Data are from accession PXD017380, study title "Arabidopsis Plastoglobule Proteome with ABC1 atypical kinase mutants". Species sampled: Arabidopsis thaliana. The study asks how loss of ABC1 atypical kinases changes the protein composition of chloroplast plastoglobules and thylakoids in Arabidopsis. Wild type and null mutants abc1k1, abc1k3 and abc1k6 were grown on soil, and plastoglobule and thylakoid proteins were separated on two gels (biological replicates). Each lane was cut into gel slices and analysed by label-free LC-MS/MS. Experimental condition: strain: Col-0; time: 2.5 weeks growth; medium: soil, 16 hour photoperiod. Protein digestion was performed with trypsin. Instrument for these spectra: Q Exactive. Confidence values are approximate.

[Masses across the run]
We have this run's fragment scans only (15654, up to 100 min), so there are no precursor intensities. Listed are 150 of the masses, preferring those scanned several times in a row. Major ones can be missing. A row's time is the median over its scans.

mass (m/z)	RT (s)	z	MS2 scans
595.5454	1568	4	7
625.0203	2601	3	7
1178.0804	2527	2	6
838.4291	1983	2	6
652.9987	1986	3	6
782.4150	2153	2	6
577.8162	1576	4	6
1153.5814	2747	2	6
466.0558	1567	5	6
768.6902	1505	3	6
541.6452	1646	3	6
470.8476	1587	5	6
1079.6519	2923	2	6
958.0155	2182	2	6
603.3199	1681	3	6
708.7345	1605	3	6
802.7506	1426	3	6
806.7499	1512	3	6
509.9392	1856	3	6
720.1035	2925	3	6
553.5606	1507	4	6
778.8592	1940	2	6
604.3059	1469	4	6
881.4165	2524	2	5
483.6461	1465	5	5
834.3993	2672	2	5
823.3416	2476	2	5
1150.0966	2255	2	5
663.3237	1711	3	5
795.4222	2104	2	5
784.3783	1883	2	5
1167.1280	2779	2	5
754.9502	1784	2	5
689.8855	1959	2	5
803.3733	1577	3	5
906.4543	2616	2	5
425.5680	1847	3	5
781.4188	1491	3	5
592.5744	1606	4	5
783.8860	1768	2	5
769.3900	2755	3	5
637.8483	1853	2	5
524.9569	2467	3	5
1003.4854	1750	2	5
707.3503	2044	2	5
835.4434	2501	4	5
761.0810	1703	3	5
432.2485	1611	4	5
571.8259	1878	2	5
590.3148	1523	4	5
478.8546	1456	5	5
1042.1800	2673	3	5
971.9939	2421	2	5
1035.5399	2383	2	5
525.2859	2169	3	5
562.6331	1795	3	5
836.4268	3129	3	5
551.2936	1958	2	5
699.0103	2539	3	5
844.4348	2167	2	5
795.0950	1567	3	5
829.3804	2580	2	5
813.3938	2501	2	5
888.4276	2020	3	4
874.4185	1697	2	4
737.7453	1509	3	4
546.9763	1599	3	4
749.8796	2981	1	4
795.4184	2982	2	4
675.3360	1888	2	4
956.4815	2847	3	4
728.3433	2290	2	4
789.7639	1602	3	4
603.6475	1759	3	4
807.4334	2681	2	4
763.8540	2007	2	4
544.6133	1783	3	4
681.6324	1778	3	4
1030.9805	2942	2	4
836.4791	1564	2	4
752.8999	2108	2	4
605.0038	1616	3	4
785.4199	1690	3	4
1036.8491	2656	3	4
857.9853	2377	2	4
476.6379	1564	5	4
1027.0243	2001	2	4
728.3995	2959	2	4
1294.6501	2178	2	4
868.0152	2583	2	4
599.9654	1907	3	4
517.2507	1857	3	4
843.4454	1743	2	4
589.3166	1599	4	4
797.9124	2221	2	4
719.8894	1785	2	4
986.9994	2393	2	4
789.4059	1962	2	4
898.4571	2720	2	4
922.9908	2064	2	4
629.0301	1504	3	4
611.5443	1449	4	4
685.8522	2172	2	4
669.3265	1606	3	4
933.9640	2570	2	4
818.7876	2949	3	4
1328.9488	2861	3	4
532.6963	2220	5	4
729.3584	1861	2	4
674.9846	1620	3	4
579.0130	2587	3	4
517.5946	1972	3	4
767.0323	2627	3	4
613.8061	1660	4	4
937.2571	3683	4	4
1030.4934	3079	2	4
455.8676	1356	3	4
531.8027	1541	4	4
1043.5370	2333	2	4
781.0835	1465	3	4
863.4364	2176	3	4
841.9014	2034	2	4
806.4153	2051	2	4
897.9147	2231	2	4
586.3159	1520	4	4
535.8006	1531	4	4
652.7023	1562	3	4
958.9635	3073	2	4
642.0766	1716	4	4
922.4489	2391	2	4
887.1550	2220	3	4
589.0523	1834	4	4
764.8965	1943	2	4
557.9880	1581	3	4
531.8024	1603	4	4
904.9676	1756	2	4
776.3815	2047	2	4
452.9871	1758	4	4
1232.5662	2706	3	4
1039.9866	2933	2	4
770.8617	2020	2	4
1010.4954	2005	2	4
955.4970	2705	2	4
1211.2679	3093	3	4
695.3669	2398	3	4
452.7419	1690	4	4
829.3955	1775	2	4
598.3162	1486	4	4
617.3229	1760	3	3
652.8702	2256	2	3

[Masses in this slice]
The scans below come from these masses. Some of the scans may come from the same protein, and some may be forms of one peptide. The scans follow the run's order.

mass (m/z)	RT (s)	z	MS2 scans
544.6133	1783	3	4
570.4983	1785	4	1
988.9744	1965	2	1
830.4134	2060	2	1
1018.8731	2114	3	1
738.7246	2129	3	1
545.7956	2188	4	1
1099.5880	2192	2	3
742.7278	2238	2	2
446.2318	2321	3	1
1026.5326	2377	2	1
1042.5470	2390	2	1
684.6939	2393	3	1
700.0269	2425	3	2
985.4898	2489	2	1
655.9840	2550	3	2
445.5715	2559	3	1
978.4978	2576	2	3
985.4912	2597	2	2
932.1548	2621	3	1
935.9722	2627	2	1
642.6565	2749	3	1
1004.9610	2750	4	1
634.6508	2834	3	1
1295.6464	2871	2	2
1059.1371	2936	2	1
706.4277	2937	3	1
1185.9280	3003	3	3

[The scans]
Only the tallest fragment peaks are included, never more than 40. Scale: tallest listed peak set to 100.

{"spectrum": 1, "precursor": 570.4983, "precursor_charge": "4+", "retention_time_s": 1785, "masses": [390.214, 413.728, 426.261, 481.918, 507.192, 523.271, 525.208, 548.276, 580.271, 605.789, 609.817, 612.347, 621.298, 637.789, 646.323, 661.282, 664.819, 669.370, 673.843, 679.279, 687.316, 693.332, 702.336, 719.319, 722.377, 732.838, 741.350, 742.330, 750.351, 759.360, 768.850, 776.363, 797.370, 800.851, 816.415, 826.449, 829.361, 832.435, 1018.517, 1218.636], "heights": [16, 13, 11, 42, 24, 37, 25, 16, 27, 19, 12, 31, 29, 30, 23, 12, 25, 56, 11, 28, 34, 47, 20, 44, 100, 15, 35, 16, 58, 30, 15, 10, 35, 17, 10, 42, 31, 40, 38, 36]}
ID: EHGNSPGYYDGRYWTM[+31.9898]WK [long shot]; alternatively EHGNSPGYYDGRYW[+31.9898]TMWK [long shot]; alternatively EHGNSPGYYDGRYWTMW[+31.9898]K [long shot]
Identified fragments, assuming the first:
- 507.192: b5-H2O
- 525.208: b5
- 580.271: y8++
- 637.789: y9++
- 661.282: b7-H2O
- 679.279: b7
- 719.319: y10++
- 800.851: y11++
- 829.361: y12++

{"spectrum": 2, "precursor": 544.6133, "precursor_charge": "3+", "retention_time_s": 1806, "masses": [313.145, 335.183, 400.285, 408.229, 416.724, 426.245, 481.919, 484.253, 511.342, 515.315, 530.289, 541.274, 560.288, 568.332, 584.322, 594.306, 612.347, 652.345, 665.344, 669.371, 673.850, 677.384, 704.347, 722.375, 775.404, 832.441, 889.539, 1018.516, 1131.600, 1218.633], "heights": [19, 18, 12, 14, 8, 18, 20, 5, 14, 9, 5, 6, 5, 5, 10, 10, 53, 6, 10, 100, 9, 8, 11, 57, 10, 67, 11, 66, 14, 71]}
ID: STPQSIWYGPDRPK [near certain]
Identified fragments:
- 416.724: y7++
- 481.919: y12+++
- 612.347: y5
- 652.345: y6-NH3
- 669.371: y6
- 673.850: y11++
- 722.375: y12++
- 832.441: y7
- 1018.516: y8
- 1131.600: y9
- 1218.633: y10

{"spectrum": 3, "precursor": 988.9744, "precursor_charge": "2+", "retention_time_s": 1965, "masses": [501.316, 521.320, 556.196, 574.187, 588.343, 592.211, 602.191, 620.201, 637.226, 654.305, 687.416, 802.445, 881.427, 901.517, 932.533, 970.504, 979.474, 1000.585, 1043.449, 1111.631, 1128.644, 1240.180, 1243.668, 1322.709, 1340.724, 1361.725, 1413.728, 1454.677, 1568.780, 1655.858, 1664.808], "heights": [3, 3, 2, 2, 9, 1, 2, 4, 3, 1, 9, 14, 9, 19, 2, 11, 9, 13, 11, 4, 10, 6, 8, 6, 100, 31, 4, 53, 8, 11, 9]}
ID: SSM[+15.9949]SNNPDQVVDVSQVVR [near certain]
Identified fragments:
- 501.316: y4
- 588.343: y5
- 620.201: b6-NH3
- 637.226: b6
- 687.416: y6
- 802.445: y7
- 901.517: y8
- 1000.585: y9
- 1111.631: y10-NH3
- 1128.644: y10
- 1243.668: y11
- 1322.709: y12-H2O
- 1340.724: y12
- 1655.858: y15

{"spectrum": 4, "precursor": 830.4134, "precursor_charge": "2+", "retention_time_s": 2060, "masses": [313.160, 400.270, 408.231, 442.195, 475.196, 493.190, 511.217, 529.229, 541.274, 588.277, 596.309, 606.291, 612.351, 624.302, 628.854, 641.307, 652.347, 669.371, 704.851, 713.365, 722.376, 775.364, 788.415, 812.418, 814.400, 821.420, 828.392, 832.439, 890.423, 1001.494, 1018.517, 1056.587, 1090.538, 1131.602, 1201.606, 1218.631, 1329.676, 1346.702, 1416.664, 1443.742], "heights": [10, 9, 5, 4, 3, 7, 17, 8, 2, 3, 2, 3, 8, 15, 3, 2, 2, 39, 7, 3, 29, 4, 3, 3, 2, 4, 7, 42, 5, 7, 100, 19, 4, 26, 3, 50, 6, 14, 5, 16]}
ID: [+27.9949]-STPQSIWYGPDRPK [toss-up]; alternatively S[+27.9949]TPQSIWYGPDRPK [long shot]; alternatively ST[+27.9949]PQSIWYGPDRPK [long shot]
Identified fragments, assuming the first:
- 400.270: y3
- 442.195: b4
- 511.217: b5-H2O
- 529.229: b5
- 612.351: y5
- 624.302: b6-H2O
- 652.347: y6-NH3
- 669.371: y6
- 713.365: y12-H2O++
- 722.376: y12++
- 821.420: parent-H2O++
- 828.392: b7
- 832.439: y7
- 1001.494: y8-NH3
- 1018.517: y8
- 1131.602: y9
- 1201.606: y10-NH3
- 1218.631: y10
- 1329.676: y11-NH3
- 1346.702: y11
- 1416.664: b12
- 1443.742: y12

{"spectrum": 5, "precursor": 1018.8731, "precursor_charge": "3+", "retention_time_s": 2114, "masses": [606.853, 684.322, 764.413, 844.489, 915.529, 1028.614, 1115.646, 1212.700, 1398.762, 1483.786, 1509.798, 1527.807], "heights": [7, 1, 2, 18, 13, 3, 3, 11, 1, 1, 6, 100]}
ID: IFTMFTILSMASLALPGMSGFIAEFIVF [long shot]; alternatively SESSILQNLKKVAKPDSNLYFSSGPSTR as its M+1 isotope [long shot]
Identified fragments, assuming the first:
- 1509.798: b14-H2O
- 1527.807: b14

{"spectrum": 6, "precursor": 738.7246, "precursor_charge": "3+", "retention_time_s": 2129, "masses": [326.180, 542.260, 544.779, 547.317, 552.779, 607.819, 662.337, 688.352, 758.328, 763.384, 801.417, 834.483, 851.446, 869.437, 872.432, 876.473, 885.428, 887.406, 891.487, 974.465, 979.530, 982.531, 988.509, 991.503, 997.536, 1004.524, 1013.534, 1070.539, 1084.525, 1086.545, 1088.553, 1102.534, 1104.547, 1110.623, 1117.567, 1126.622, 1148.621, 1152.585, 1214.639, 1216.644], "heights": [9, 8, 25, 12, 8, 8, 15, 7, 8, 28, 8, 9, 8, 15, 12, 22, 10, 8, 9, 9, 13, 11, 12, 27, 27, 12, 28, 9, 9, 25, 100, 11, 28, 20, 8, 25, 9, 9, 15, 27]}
ID: not identified

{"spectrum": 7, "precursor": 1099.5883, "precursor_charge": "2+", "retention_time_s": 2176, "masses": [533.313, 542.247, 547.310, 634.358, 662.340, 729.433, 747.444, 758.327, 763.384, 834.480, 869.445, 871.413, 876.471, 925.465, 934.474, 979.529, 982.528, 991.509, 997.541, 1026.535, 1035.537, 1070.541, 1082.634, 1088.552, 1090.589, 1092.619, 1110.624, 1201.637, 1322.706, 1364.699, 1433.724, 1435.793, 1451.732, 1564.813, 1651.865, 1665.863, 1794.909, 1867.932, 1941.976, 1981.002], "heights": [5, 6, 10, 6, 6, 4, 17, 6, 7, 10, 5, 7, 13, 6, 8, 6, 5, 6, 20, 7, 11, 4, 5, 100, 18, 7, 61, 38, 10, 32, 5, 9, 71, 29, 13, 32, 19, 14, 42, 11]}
ID: KKFETLSYLPDLTDSELAK [near certain]
Identified fragments:
- 533.313: b4
- 542.247: int PDLTD
- 547.310: y5
- 634.358: b5
- 662.340: y6
- 729.433: b6-H2O
- 747.444: b6
- 763.384: y7
- 834.480: b7
- 876.471: y8
- 925.465: b16-H2O++
- 934.474: b16++
- 979.529: b8-H2O
- 997.541: b8
- 1026.535: b18++
- 1035.537: y18++
- 1070.541: y10-H2O
- 1082.634: a9
- 1088.552: y10
- 1090.589: parent-H2O++
- 1092.619: b9-H2O
- 1110.624: b9
- 1201.637: y11
- 1322.706: b11
- 1364.699: y12
- 1433.724: y13-H2O
- 1435.793: b12
- 1451.732: y13
- 1564.813: y14
- 1651.865: b14
- 1665.863: y15
- 1794.909: y16
- 1867.932: b16
- 1941.976: y17

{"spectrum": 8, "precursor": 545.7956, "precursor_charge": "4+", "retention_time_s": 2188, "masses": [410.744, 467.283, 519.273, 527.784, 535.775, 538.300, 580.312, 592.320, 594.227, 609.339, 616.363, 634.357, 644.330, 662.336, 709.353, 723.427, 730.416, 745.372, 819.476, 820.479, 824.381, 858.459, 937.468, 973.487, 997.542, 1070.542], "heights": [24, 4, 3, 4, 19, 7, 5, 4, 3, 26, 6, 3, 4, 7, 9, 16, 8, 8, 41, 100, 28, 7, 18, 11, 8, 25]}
ID: KKFETLSYLPDLTD[-18.0106]SELAK [long shot]; alternatively KKFETLSYLPDLT[-18.0106]DSELAK [long shot]; alternatively KKFETLSYLPDLTDS[-18.0106]ELAK [long shot]
Identified fragments, assuming the first:
- 535.775: y10++
- 592.320: y11++
- 634.357: b5
- 644.330: y6
- 730.416: b6-NH3
- 745.372: y7
- 858.459: y8
- 973.487: y9
- 997.542: b8
- 1070.542: y10

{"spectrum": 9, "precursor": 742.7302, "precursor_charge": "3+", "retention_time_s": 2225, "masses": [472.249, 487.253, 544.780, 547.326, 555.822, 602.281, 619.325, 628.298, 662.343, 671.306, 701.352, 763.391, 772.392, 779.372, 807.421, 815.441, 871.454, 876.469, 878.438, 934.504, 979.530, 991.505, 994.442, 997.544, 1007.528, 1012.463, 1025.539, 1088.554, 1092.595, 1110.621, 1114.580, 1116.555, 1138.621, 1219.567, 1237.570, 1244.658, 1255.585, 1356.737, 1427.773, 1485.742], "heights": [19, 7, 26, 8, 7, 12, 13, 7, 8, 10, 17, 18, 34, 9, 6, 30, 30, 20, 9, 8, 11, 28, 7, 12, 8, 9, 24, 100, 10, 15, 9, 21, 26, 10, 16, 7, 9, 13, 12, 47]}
ID: no reliable match

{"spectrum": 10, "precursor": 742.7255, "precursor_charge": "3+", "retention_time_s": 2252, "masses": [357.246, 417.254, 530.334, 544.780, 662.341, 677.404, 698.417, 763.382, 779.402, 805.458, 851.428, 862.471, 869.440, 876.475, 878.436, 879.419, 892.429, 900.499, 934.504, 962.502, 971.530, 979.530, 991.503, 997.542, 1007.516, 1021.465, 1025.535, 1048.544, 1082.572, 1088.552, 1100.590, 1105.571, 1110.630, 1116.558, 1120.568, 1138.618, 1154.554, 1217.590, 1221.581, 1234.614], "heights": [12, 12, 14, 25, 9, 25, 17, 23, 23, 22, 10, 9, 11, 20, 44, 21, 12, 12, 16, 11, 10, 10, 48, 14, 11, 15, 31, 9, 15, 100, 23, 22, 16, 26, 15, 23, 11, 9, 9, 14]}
ID: KK[+27.9949]FETLSYLPDLTDSELAK [long shot]; alternatively K[+27.9949]KFETLSYLPDLTDSELAK [long shot]; alternatively KKFETLS[+27.9949]YLPDLTDSELAK [long shot]
Identified fragments, assuming the first:
- 544.780: y10++
- 763.382: y7
- 862.471: b7
- 876.475: y8
- 991.503: y9
- 997.542: a8
- 1007.516: b8-H2O
- 1025.535: b8
- 1088.552: y10
- 1110.630: a9
- 1138.618: b9

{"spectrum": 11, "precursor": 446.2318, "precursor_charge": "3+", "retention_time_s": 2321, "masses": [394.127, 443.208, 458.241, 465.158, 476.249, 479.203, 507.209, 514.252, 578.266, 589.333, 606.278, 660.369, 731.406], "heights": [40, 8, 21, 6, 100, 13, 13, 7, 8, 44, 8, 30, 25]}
ID: YDDLVAAIETAR [near certain]
Identified fragments:
- 394.127: b3
- 458.241: y4-H2O
- 476.249: y4
- 507.209: b4
- 589.333: y5
- 606.278: b5
- 660.369: y6
- 731.406: y7

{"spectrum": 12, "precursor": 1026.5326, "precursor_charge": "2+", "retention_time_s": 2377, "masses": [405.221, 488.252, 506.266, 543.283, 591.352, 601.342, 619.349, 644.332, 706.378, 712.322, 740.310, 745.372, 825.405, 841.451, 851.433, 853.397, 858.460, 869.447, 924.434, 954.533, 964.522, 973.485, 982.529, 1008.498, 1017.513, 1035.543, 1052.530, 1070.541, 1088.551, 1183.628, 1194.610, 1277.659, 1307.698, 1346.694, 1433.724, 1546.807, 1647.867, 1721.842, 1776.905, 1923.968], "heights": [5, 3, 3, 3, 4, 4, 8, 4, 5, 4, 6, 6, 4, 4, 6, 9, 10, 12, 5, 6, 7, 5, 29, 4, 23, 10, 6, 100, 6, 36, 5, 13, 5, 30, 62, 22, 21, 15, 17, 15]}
ID: KFETLSYLPDLTD[-18.0106]SELAK [toss-up]; alternatively KFETLSYLPDLTDS[-18.0106]ELAK [long shot]; alternatively KFETLSYLPDLTDSE[-18.0106]LAK [long shot]
Identified fragments, assuming the first:
- 405.221: b3
- 488.252: b4-H2O
- 506.266: b4
- 591.352: a5
- 601.342: b5-H2O
- 619.349: b5
- 644.332: y6
- 706.378: b6
- 745.372: y7
- 841.451: a7
- 851.433: b7-H2O
- 858.460: y8
- 869.447: b7
- 954.533: a8
- 964.522: b8-H2O
- 973.485: y9
- 982.529: b8
- 1052.530: y10-H2O
- 1070.541: y10
- 1183.628: y11
- 1194.610: b10
- 1307.698: b11
- 1346.694: y12
- 1433.724: y13
- 1546.807: y14
- 1647.867: y15
- 1721.842: b15
- 1776.905: y16
- 1923.968: y17

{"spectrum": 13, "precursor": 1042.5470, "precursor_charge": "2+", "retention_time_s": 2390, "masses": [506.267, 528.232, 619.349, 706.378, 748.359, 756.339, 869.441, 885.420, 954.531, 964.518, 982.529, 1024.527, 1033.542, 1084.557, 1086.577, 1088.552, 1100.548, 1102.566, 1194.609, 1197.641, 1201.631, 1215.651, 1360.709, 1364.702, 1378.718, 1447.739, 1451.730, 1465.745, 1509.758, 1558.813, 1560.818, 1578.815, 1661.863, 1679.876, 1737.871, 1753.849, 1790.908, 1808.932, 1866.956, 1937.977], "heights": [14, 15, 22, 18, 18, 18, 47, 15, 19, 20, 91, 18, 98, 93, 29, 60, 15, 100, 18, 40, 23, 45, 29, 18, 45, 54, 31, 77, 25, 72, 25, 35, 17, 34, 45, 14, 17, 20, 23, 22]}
ID: no peptide assigned

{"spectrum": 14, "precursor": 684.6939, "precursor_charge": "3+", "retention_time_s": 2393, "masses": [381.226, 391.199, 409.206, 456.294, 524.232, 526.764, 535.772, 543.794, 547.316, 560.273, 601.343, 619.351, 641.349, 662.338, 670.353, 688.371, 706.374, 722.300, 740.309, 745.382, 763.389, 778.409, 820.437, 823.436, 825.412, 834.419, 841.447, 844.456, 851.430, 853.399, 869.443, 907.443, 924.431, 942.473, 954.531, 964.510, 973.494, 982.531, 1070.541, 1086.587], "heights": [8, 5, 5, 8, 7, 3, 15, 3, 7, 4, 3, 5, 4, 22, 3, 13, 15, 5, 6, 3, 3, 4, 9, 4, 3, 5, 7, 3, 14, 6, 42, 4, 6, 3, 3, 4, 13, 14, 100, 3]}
ID: KFETLSYLPD[-18.0106]LTDSELAK [toss-up]
Identified fragments:
- 526.764: y10-H2O++
- 535.772: y10++
- 547.316: y5
- 601.343: b5-H2O
- 619.351: b5
- 662.338: y6
- 688.371: b6-H2O
- 706.374: b6
- 745.382: y7-H2O
- 763.389: y7
- 841.447: a7
- 851.430: b7-H2O
- 869.443: b7
- 954.531: a8
- 964.510: b8-H2O
- 973.494: y9
- 982.531: b8
- 1070.541: y10

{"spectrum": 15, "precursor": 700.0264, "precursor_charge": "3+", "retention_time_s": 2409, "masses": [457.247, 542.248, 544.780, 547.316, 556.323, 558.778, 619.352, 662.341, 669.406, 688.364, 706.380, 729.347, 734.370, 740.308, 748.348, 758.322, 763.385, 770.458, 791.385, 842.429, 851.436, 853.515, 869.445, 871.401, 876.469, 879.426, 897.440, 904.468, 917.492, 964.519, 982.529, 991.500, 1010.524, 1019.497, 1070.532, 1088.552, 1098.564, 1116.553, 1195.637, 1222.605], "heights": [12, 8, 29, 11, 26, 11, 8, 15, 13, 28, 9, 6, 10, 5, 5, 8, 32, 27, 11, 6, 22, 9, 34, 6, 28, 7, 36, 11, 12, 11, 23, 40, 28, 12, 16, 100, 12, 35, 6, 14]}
ID: unknown

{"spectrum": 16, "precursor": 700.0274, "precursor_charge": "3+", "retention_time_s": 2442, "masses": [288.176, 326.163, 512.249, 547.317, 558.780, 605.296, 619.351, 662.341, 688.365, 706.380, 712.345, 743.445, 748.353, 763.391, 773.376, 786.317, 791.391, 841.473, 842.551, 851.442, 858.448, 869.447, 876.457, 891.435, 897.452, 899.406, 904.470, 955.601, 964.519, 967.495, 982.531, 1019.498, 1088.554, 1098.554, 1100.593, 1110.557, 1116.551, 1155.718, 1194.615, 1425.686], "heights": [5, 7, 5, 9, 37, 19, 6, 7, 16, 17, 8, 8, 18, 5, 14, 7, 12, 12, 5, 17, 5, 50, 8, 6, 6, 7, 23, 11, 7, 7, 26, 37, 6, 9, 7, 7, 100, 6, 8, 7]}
ID: KFETLSYLPDLT[+27.9949]DSELAK [very likely]
Identified fragments:
- 547.317: y5
- 558.780: y10++
- 619.351: b5
- 662.341: y6
- 706.380: b6
- 773.376: y7-H2O
- 791.391: y7
- 851.442: b7-H2O
- 869.447: b7
- 904.470: y8
- 964.519: b8-H2O
- 982.531: b8
- 1019.498: y9
- 1116.551: y10
- 1194.615: b10

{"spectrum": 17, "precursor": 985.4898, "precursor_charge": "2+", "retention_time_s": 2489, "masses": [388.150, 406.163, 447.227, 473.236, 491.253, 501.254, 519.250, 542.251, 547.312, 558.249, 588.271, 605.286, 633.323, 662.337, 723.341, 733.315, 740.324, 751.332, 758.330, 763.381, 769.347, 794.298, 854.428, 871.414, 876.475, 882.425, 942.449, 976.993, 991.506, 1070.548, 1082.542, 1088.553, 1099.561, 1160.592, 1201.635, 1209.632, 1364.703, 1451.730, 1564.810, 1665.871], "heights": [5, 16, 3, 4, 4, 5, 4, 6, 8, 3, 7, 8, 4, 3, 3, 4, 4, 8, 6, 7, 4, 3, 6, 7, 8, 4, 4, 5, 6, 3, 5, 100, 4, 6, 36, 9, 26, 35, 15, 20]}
Compared with scan 7, the neutral mass is about 228.20 Da lighter. Recurring here: that scan's y7, y8, y10, y11, y12, y13, y14 and y15. Moved by the same mass: that scan's b5 to 406.163 (b3 here), b6 to 519.250 (b4 here), b8 to 769.347 (b6 here), b9 to 882.425 (b7 here).
ID: [+27.9949]-FETLSYLPDLTDSELAK [likely]
Identified fragments:
- 388.150: b3-H2O
- 406.163: b3
- 491.253: a4
- 519.250: b4
- 542.251: int PDLTD
- 547.312: y5
- 588.271: b5-H2O
- 662.337: y6
- 751.332: b6-H2O
- 763.381: y7
- 769.347: b6
- 854.428: a7
- 876.475: y8
- 882.425: b7
- 976.993: parent-NH3++
- 991.506: y9
- 1070.548: y10-H2O
- 1088.553: y10
- 1201.635: y11
- 1364.703: y12
- 1451.730: y13
- 1564.810: y14
- 1665.871: y15

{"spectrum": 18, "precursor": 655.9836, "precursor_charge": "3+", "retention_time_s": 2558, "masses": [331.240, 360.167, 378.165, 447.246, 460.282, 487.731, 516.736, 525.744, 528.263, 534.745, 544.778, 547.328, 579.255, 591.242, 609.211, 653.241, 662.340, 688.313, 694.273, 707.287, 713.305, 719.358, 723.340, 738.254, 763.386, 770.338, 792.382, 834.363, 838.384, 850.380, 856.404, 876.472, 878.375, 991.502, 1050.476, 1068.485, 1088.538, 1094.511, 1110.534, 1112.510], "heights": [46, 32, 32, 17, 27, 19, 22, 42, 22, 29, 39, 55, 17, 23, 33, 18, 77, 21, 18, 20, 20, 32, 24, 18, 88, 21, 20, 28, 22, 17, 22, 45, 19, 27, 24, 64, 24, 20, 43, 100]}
ID: FETLSYLPDLTDSELAK with an aluminium ion in place of three protons (+23.958 Da) (unlocalised) [toss-up]
Identified fragments:
- 331.240: y3
- 460.282: y4
- 487.731: y9-NH3++
- 544.778: y10++
- 662.340: y6
- 763.386: y7
- 876.472: y8
- 878.375: b7
- 991.502: y9
- 1088.538: y10

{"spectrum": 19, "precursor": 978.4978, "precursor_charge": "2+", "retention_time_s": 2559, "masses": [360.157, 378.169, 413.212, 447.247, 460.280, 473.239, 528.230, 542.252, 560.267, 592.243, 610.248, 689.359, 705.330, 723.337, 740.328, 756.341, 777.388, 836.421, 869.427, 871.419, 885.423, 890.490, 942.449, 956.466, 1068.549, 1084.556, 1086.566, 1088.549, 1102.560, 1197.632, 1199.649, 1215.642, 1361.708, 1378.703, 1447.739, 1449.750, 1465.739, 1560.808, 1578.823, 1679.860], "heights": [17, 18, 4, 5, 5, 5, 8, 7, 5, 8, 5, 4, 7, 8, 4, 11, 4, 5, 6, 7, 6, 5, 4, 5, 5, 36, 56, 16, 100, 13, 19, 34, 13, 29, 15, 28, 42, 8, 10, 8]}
ID: no confident match

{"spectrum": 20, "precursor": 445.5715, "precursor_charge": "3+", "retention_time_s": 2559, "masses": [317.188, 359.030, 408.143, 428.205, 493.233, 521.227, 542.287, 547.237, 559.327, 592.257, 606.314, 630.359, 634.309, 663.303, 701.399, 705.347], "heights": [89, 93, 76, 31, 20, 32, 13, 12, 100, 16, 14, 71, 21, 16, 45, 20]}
ID: YEDLLAAIEAAR [near certain]
Identified fragments:
- 408.143: b3
- 493.233: a4
- 521.227: b4
- 542.287: y5-NH3
- 559.327: y5
- 606.314: a5
- 630.359: y6
- 634.309: b5
- 701.399: y7
- 705.347: b6

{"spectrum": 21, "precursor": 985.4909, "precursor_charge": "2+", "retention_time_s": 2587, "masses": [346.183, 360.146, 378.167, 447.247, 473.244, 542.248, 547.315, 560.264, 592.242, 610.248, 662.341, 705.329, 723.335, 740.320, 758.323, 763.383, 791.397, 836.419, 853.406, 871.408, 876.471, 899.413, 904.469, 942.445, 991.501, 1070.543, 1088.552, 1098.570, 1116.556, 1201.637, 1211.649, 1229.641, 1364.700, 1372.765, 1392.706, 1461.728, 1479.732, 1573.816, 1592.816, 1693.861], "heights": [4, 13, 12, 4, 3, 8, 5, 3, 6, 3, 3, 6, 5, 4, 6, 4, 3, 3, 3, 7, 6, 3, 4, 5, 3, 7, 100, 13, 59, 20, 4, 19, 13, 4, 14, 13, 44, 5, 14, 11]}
Against scan 7, this peptide measures about 228.19 Da lighter. The peaks in common include scan 7's y5, y6, y7, y8, y10, y11 and y12.
ID: FETLS[+27.9949]YLPDLTDSELAK [likely]
Identified fragments:
- 378.167: b3
- 473.244: b4-H2O
- 542.248: int PDLTD
- 547.315: y5
- 662.341: y6
- 763.383: y7
- 876.471: y8
- 991.501: y9
- 1070.543: y10-H2O
- 1088.552: y10
- 1201.637: y11
- 1364.700: y12
- 1461.728: y13-H2O
- 1479.732: y13
- 1592.816: y14
- 1693.861: y15

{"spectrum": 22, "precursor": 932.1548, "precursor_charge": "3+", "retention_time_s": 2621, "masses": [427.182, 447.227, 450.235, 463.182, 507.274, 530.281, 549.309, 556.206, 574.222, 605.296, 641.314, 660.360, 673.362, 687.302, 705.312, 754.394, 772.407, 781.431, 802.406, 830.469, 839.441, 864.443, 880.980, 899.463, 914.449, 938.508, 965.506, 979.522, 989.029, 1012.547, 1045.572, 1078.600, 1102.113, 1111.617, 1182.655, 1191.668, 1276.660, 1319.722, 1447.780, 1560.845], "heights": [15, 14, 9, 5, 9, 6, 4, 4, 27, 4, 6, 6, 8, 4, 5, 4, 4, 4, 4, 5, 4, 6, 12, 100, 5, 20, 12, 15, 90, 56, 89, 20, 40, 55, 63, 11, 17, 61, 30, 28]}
ID: ELSDM[+15.9949]LLTDTVLQHAVLPEAALGADR [near certain]
Identified fragments:
- 427.182: b4-H2O
- 450.235: y9++
- 574.222: b5-H2O
- 641.314: b6-CH4SO
- 660.360: y13++
- 673.362: y7
- 687.302: b6-H2O
- 705.312: b6
- 802.406: y8
- 830.469: y16++
- 899.463: y9
- 938.508: y18++
- 989.029: y19++
- 1012.547: y10
- 1045.572: y20++
- 1102.113: y21++
- 1111.617: y11
- 1182.655: y12
- 1276.660: y24++
- 1319.722: y13
- 1447.780: y14
- 1560.845: y15

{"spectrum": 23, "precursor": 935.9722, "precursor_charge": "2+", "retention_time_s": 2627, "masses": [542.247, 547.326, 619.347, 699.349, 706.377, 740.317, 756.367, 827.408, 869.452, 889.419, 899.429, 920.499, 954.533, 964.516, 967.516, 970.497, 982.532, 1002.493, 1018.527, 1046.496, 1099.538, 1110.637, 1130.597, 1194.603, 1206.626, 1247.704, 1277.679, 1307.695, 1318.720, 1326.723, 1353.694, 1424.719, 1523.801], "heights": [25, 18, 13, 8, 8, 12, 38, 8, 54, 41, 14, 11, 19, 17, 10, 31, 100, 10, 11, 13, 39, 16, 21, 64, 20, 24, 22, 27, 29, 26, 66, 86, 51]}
Compared with scan 16, the neutral mass is about 227.13 Da lighter. Recurring here: scan 16's b5, b6, b7, b8 and b10. Moved by the same mass: scan 16's y10 to 889.419 (y8 here).
ID: KFETLSYLPDLTDSEL [very likely]
Identified fragments:
- 542.247: int PDLTD
- 619.347: b5
- 706.377: b6
- 869.452: b7
- 889.419: y8
- 954.533: a8
- 964.516: b8-H2O
- 982.532: b8
- 1002.493: y9
- 1194.603: b10
- 1307.695: b11

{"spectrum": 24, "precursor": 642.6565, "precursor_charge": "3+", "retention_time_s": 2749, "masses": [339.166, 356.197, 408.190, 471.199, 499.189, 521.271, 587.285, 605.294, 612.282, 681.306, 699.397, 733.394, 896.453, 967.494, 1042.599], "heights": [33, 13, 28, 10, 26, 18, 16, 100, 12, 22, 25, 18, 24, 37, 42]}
ID: [-17.0265]-QVQC[+57.0215]ISFIAYKPPSFTG [very likely]
Identified fragments:
- 339.166: b3
- 499.189: b4
- 587.285: y6-H2O
- 605.294: y6
- 612.282: b5
- 681.306: b6-H2O
- 733.394: y7
- 896.453: y8
- 967.494: y9

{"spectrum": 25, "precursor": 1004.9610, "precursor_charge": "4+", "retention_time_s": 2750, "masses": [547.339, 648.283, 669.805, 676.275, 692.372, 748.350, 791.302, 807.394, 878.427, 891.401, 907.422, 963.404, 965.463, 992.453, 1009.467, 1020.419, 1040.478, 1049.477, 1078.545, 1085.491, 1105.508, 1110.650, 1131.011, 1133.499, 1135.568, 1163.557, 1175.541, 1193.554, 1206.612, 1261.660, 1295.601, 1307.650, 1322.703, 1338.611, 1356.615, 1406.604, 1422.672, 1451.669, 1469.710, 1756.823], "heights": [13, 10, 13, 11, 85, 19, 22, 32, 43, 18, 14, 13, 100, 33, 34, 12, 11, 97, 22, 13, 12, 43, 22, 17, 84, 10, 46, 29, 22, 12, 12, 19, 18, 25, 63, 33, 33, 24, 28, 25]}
ID: YLGPFSENTPSYLTGEYPGDYGWDTAGLSADPETFAK [very likely]
Identified fragments:
- 676.275: int PGDYGW
- 692.372: y6
- 807.394: y7
- 878.427: y8
- 891.401: b8-NH3
- 965.463: y9
- 992.453: b9-NH3
- 1009.467: b9
- 1040.478: y20-H2O++
- 1049.477: y20++
- 1078.545: y10
- 1131.011: y21++
- 1135.568: y11
- 1175.541: b11-H2O
- 1193.554: b11
- 1206.612: y12
- 1307.650: y13
- 1338.611: b12-H2O
- 1356.615: b12
- 1422.672: y14
- 1469.710: b13
- 1756.823: b16

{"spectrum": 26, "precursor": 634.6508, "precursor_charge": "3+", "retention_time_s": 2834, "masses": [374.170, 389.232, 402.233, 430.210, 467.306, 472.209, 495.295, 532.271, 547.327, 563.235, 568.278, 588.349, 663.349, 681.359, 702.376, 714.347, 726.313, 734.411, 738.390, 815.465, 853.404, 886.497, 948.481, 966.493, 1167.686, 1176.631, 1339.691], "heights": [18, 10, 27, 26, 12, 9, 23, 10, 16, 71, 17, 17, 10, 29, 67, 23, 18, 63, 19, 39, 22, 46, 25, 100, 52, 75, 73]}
ID: IGGGPLGEGLDPLYPGGAFD [very likely]
Identified fragments:
- 430.210: int PGGAF
- 495.295: b6
- 663.349: b8-H2O
- 681.359: b8
- 726.313: y7
- 948.481: b11-H2O
- 966.493: b11
- 1176.631: b13
- 1339.691: b14

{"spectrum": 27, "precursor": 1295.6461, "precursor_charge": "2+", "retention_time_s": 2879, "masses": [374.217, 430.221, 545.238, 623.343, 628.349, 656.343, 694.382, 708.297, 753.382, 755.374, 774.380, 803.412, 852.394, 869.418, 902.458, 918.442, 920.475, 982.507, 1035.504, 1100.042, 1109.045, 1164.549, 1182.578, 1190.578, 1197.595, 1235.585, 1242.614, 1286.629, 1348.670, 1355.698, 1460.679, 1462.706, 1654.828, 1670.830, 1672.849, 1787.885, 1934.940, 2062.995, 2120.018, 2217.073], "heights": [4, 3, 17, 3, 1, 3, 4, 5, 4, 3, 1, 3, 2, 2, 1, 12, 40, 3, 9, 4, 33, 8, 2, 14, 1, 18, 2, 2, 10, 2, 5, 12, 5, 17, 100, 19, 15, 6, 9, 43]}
ID: PLYPGGAFDPLNLAEDPEAFSELK [near certain]
Identified fragments:
- 545.238: int PGGAFD
- 623.343: y5
- 628.349: a7
- 656.343: b7
- 694.382: y6
- 803.412: b8
- 902.458: y8-H2O
- 918.442: b9
- 920.475: y8
- 1035.504: y9
- 1100.042: y21-H2O++
- 1109.045: y21++
- 1164.549: y10
- 1190.578: y22++
- 1235.585: y11
- 1242.614: b12
- 1286.629: parent-H2O++
- 1348.670: y12
- 1355.698: b13
- 1462.706: y13
- 1654.828: y15-H2O
- 1670.830: b16
- 1672.849: y15
- 1787.885: y16
- 1934.940: y17
- 2062.995: y19
- 2120.018: y20
- 2217.073: y21

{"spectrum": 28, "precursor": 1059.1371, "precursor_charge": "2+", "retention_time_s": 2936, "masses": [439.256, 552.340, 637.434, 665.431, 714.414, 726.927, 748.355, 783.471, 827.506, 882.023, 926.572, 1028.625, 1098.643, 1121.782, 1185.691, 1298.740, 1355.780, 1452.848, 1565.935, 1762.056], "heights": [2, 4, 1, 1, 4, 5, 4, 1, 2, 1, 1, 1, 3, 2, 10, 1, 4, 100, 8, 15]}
ID: ELLPVLPGISATVLPEILSR [very likely]
Identified fragments:
- 439.256: int VLPE
- 552.340: b5
- 637.434: a6
- 665.431: b6
- 714.414: y6
- 726.927: y14++
- 783.471: y15++
- 827.506: y7
- 926.572: y8
- 1185.691: y11
- 1355.780: y13
- 1452.848: y14
- 1565.935: y15
- 1762.056: y17

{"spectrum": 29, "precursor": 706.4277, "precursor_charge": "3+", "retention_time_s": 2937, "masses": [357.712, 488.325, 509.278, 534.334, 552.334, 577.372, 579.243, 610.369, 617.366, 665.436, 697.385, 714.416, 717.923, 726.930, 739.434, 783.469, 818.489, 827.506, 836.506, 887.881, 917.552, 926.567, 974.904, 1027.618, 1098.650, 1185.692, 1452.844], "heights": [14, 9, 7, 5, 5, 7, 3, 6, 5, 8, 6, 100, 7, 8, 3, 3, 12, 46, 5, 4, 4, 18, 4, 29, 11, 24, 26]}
The same neutral mass as scan 28, in a different charge state and at about the same time. The peaks in common include that scan's b6, y6, y7, y8, y11, y14, y14++ and y15++.
ID: ELLPVLPGISATVLPEILSR [near certain]
Identified fragments:
- 357.712: y6++
- 488.325: y4
- 534.334: b5-H2O
- 552.334: b5
- 577.372: int PVLPGI
- 617.366: y5
- 665.436: b6
- 697.385: y6-NH3
- 714.416: y6
- 717.923: y14-H2O++
- 726.930: y14++
- 783.469: y15++
- 827.506: y7
- 926.567: y8
- 1027.618: y9
- 1098.650: y10
- 1185.692: y11
- 1452.844: y14

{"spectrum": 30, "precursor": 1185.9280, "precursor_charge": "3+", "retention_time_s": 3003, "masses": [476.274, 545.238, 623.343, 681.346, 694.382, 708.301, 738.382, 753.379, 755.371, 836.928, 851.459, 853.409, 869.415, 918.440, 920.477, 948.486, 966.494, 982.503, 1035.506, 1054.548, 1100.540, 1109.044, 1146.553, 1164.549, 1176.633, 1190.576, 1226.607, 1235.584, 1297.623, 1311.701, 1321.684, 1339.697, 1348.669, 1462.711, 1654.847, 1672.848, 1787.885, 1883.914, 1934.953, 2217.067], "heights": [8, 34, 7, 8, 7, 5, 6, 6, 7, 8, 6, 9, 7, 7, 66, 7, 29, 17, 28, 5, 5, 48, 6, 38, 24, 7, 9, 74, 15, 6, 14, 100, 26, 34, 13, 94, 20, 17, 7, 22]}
Against scan 27, the neutral mass is about 965.48 Da heavier. The peaks in common include scan 27's y12, y13, y15, y16, y17, y21, y21++ and y22++. Moved by the same mass: scan 27's b9 to 1883.914 (b20 here).
ID: IGGGPLGEGLDPLYPGGAFDPLNLAEDPEAFSELK [near certain]
Identified fragments:
- 476.274: y4
- 545.238: int PGGAFD
- 623.343: y5
- 694.382: y6
- 738.382: b9
- 836.928: y15++
- 851.459: b10
- 920.477: y8
- 948.486: b11-H2O
- 966.494: b11
- 1035.506: y9
- 1100.540: y21-NH3++
- 1109.044: y21++
- 1164.549: y10
- 1176.633: b13
- 1190.576: y22++
- 1235.584: y11
- 1311.701: a14
- 1321.684: b14-H2O
- 1339.697: b14
- 1348.669: y12
- 1462.711: y13
- 1654.847: y15-H2O
- 1672.848: y15
- 1787.885: y16
- 1883.914: b20
- 1934.953: y17
- 2217.067: y21

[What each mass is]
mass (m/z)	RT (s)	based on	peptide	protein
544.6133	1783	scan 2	STPQSIWYGPDRPK	LHCB2.2 (or a close relative)
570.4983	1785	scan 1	EHGNSPGYYDGRYWTM[+31.9898]WK (only a guess)	RBCS-1A, if the peptide is right
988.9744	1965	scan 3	SSM[+15.9949]SNNPDQVVDVSQVVR	Protein kinase domain-containing protein (A0A384KHA5)
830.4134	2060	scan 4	[+27.9949]-STPQSIWYGPDRPK (site uncertain)	LHCB2.2 (or a close relative)
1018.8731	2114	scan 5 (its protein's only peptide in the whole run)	IFTMFTILSMASLALPGMSGFIAEFIVF (only a guess)	ndhD, if the peptide is right (rests on one peptide)
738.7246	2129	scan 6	unassigned	-
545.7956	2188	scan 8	KKFETLSYLPDLTD[-18.0106]SELAK (only a guess)	RBCS-1A, if the peptide is right
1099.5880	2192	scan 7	KKFETLSYLPDLTDSELAK	RBCS-1A
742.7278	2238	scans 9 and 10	KK[+27.9949]FETLSYLPDLTDSELAK (only a guess)	RBCS-1A, if the peptide is right
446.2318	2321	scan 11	YDDLVAAIETAR	At3g02730
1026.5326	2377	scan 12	KFETLSYLPDLTD[-18.0106]SELAK (site uncertain)	RBCS-1A
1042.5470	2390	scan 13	unassigned	-
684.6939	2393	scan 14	KFETLSYLPD[-18.0106]LTDSELAK (only a guess)	RBCS-1A, if the peptide is right
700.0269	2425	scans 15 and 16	KFETLSYLPDLT[+27.9949]DSELAK	RBCS-1A
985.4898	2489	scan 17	[+27.9949]-FETLSYLPDLTDSELAK (uncertain)	RBCS-1A, if the peptide is right
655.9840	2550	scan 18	FETLSYLPDLTDSELAK plus an aluminium ion in place of three protons (+23.958 Da), site not determined (only a guess)	RBCS-1A, if the peptide is right
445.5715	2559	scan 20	YEDLLAAIEAAR	a variant or close relative of At3g02730
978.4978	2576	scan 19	unassigned	-
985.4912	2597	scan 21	FETLS[+27.9949]YLPDLTDSELAK (uncertain)	RBCS-1A, if the peptide is right
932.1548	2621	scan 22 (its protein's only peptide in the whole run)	ELSDM[+15.9949]LLTDTVLQHAVLPEAALGADR	At4g34730 (rests on one peptide)
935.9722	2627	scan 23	KFETLSYLPDLTDSEL	RBCS-1A
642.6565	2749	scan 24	[-17.0265]-QVQC[+57.0215]ISFIAYKPPSFTG	RBCS-1A
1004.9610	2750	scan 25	YLGPFSENTPSYLTGEYPGDYGWDTAGLSADPETFAK	LHCB2.2 (or a close relative)
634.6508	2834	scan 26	IGGGPLGEGLDPLYPGGAFD	LHCB2.2 (or a close relative)
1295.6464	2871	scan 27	PLYPGGAFDPLNLAEDPEAFSELK	LHCB2.2 (or a close relative)
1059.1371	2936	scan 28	ELLPVLPGISATVLPEILSR	Protein kinase domain-containing protein (A0A384KHA5)
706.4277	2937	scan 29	ELLPVLPGISATVLPEILSR	Protein kinase domain-containing protein (A0A384KHA5)
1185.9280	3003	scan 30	IGGGPLGEGLDPLYPGGAFDPLNLAEDPEAFSELK	LHCB2.2 (or a close relative)

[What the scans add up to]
- Scans 2, 4, 25, 26, 27 and 30: 5 peptides of Chlorophyll a-b binding protein 2.2, chloroplastic (LHCB2.2, Q9S7J7). These scans cover residues 43-93 and 176-210 of its 265 residues. Each could also come from a close relative.
- Scans 3, 28 and 29: 2 peptides of Protein kinase domain-containing protein (At3g24190, A0A384KHA5). These scans cover residues 741-778 of its 793 residues.
- Scans 7, 12, 16, 23 and 24: 4 peptides of Ribulose bisphosphate carboxylase small subunit 1A, chloroplastic (RBCS-1A, P10795). These scans cover residues 65-83 and 164-180 of its 180 residues. Scans 1, 8, 10, 14, 17, 18 and 21 may belong here too.
- Scans 11 and 20: 2 peptides of Thioredoxin F1, chloroplastic (At3g02730, Q9XFH8) or of its close relatives.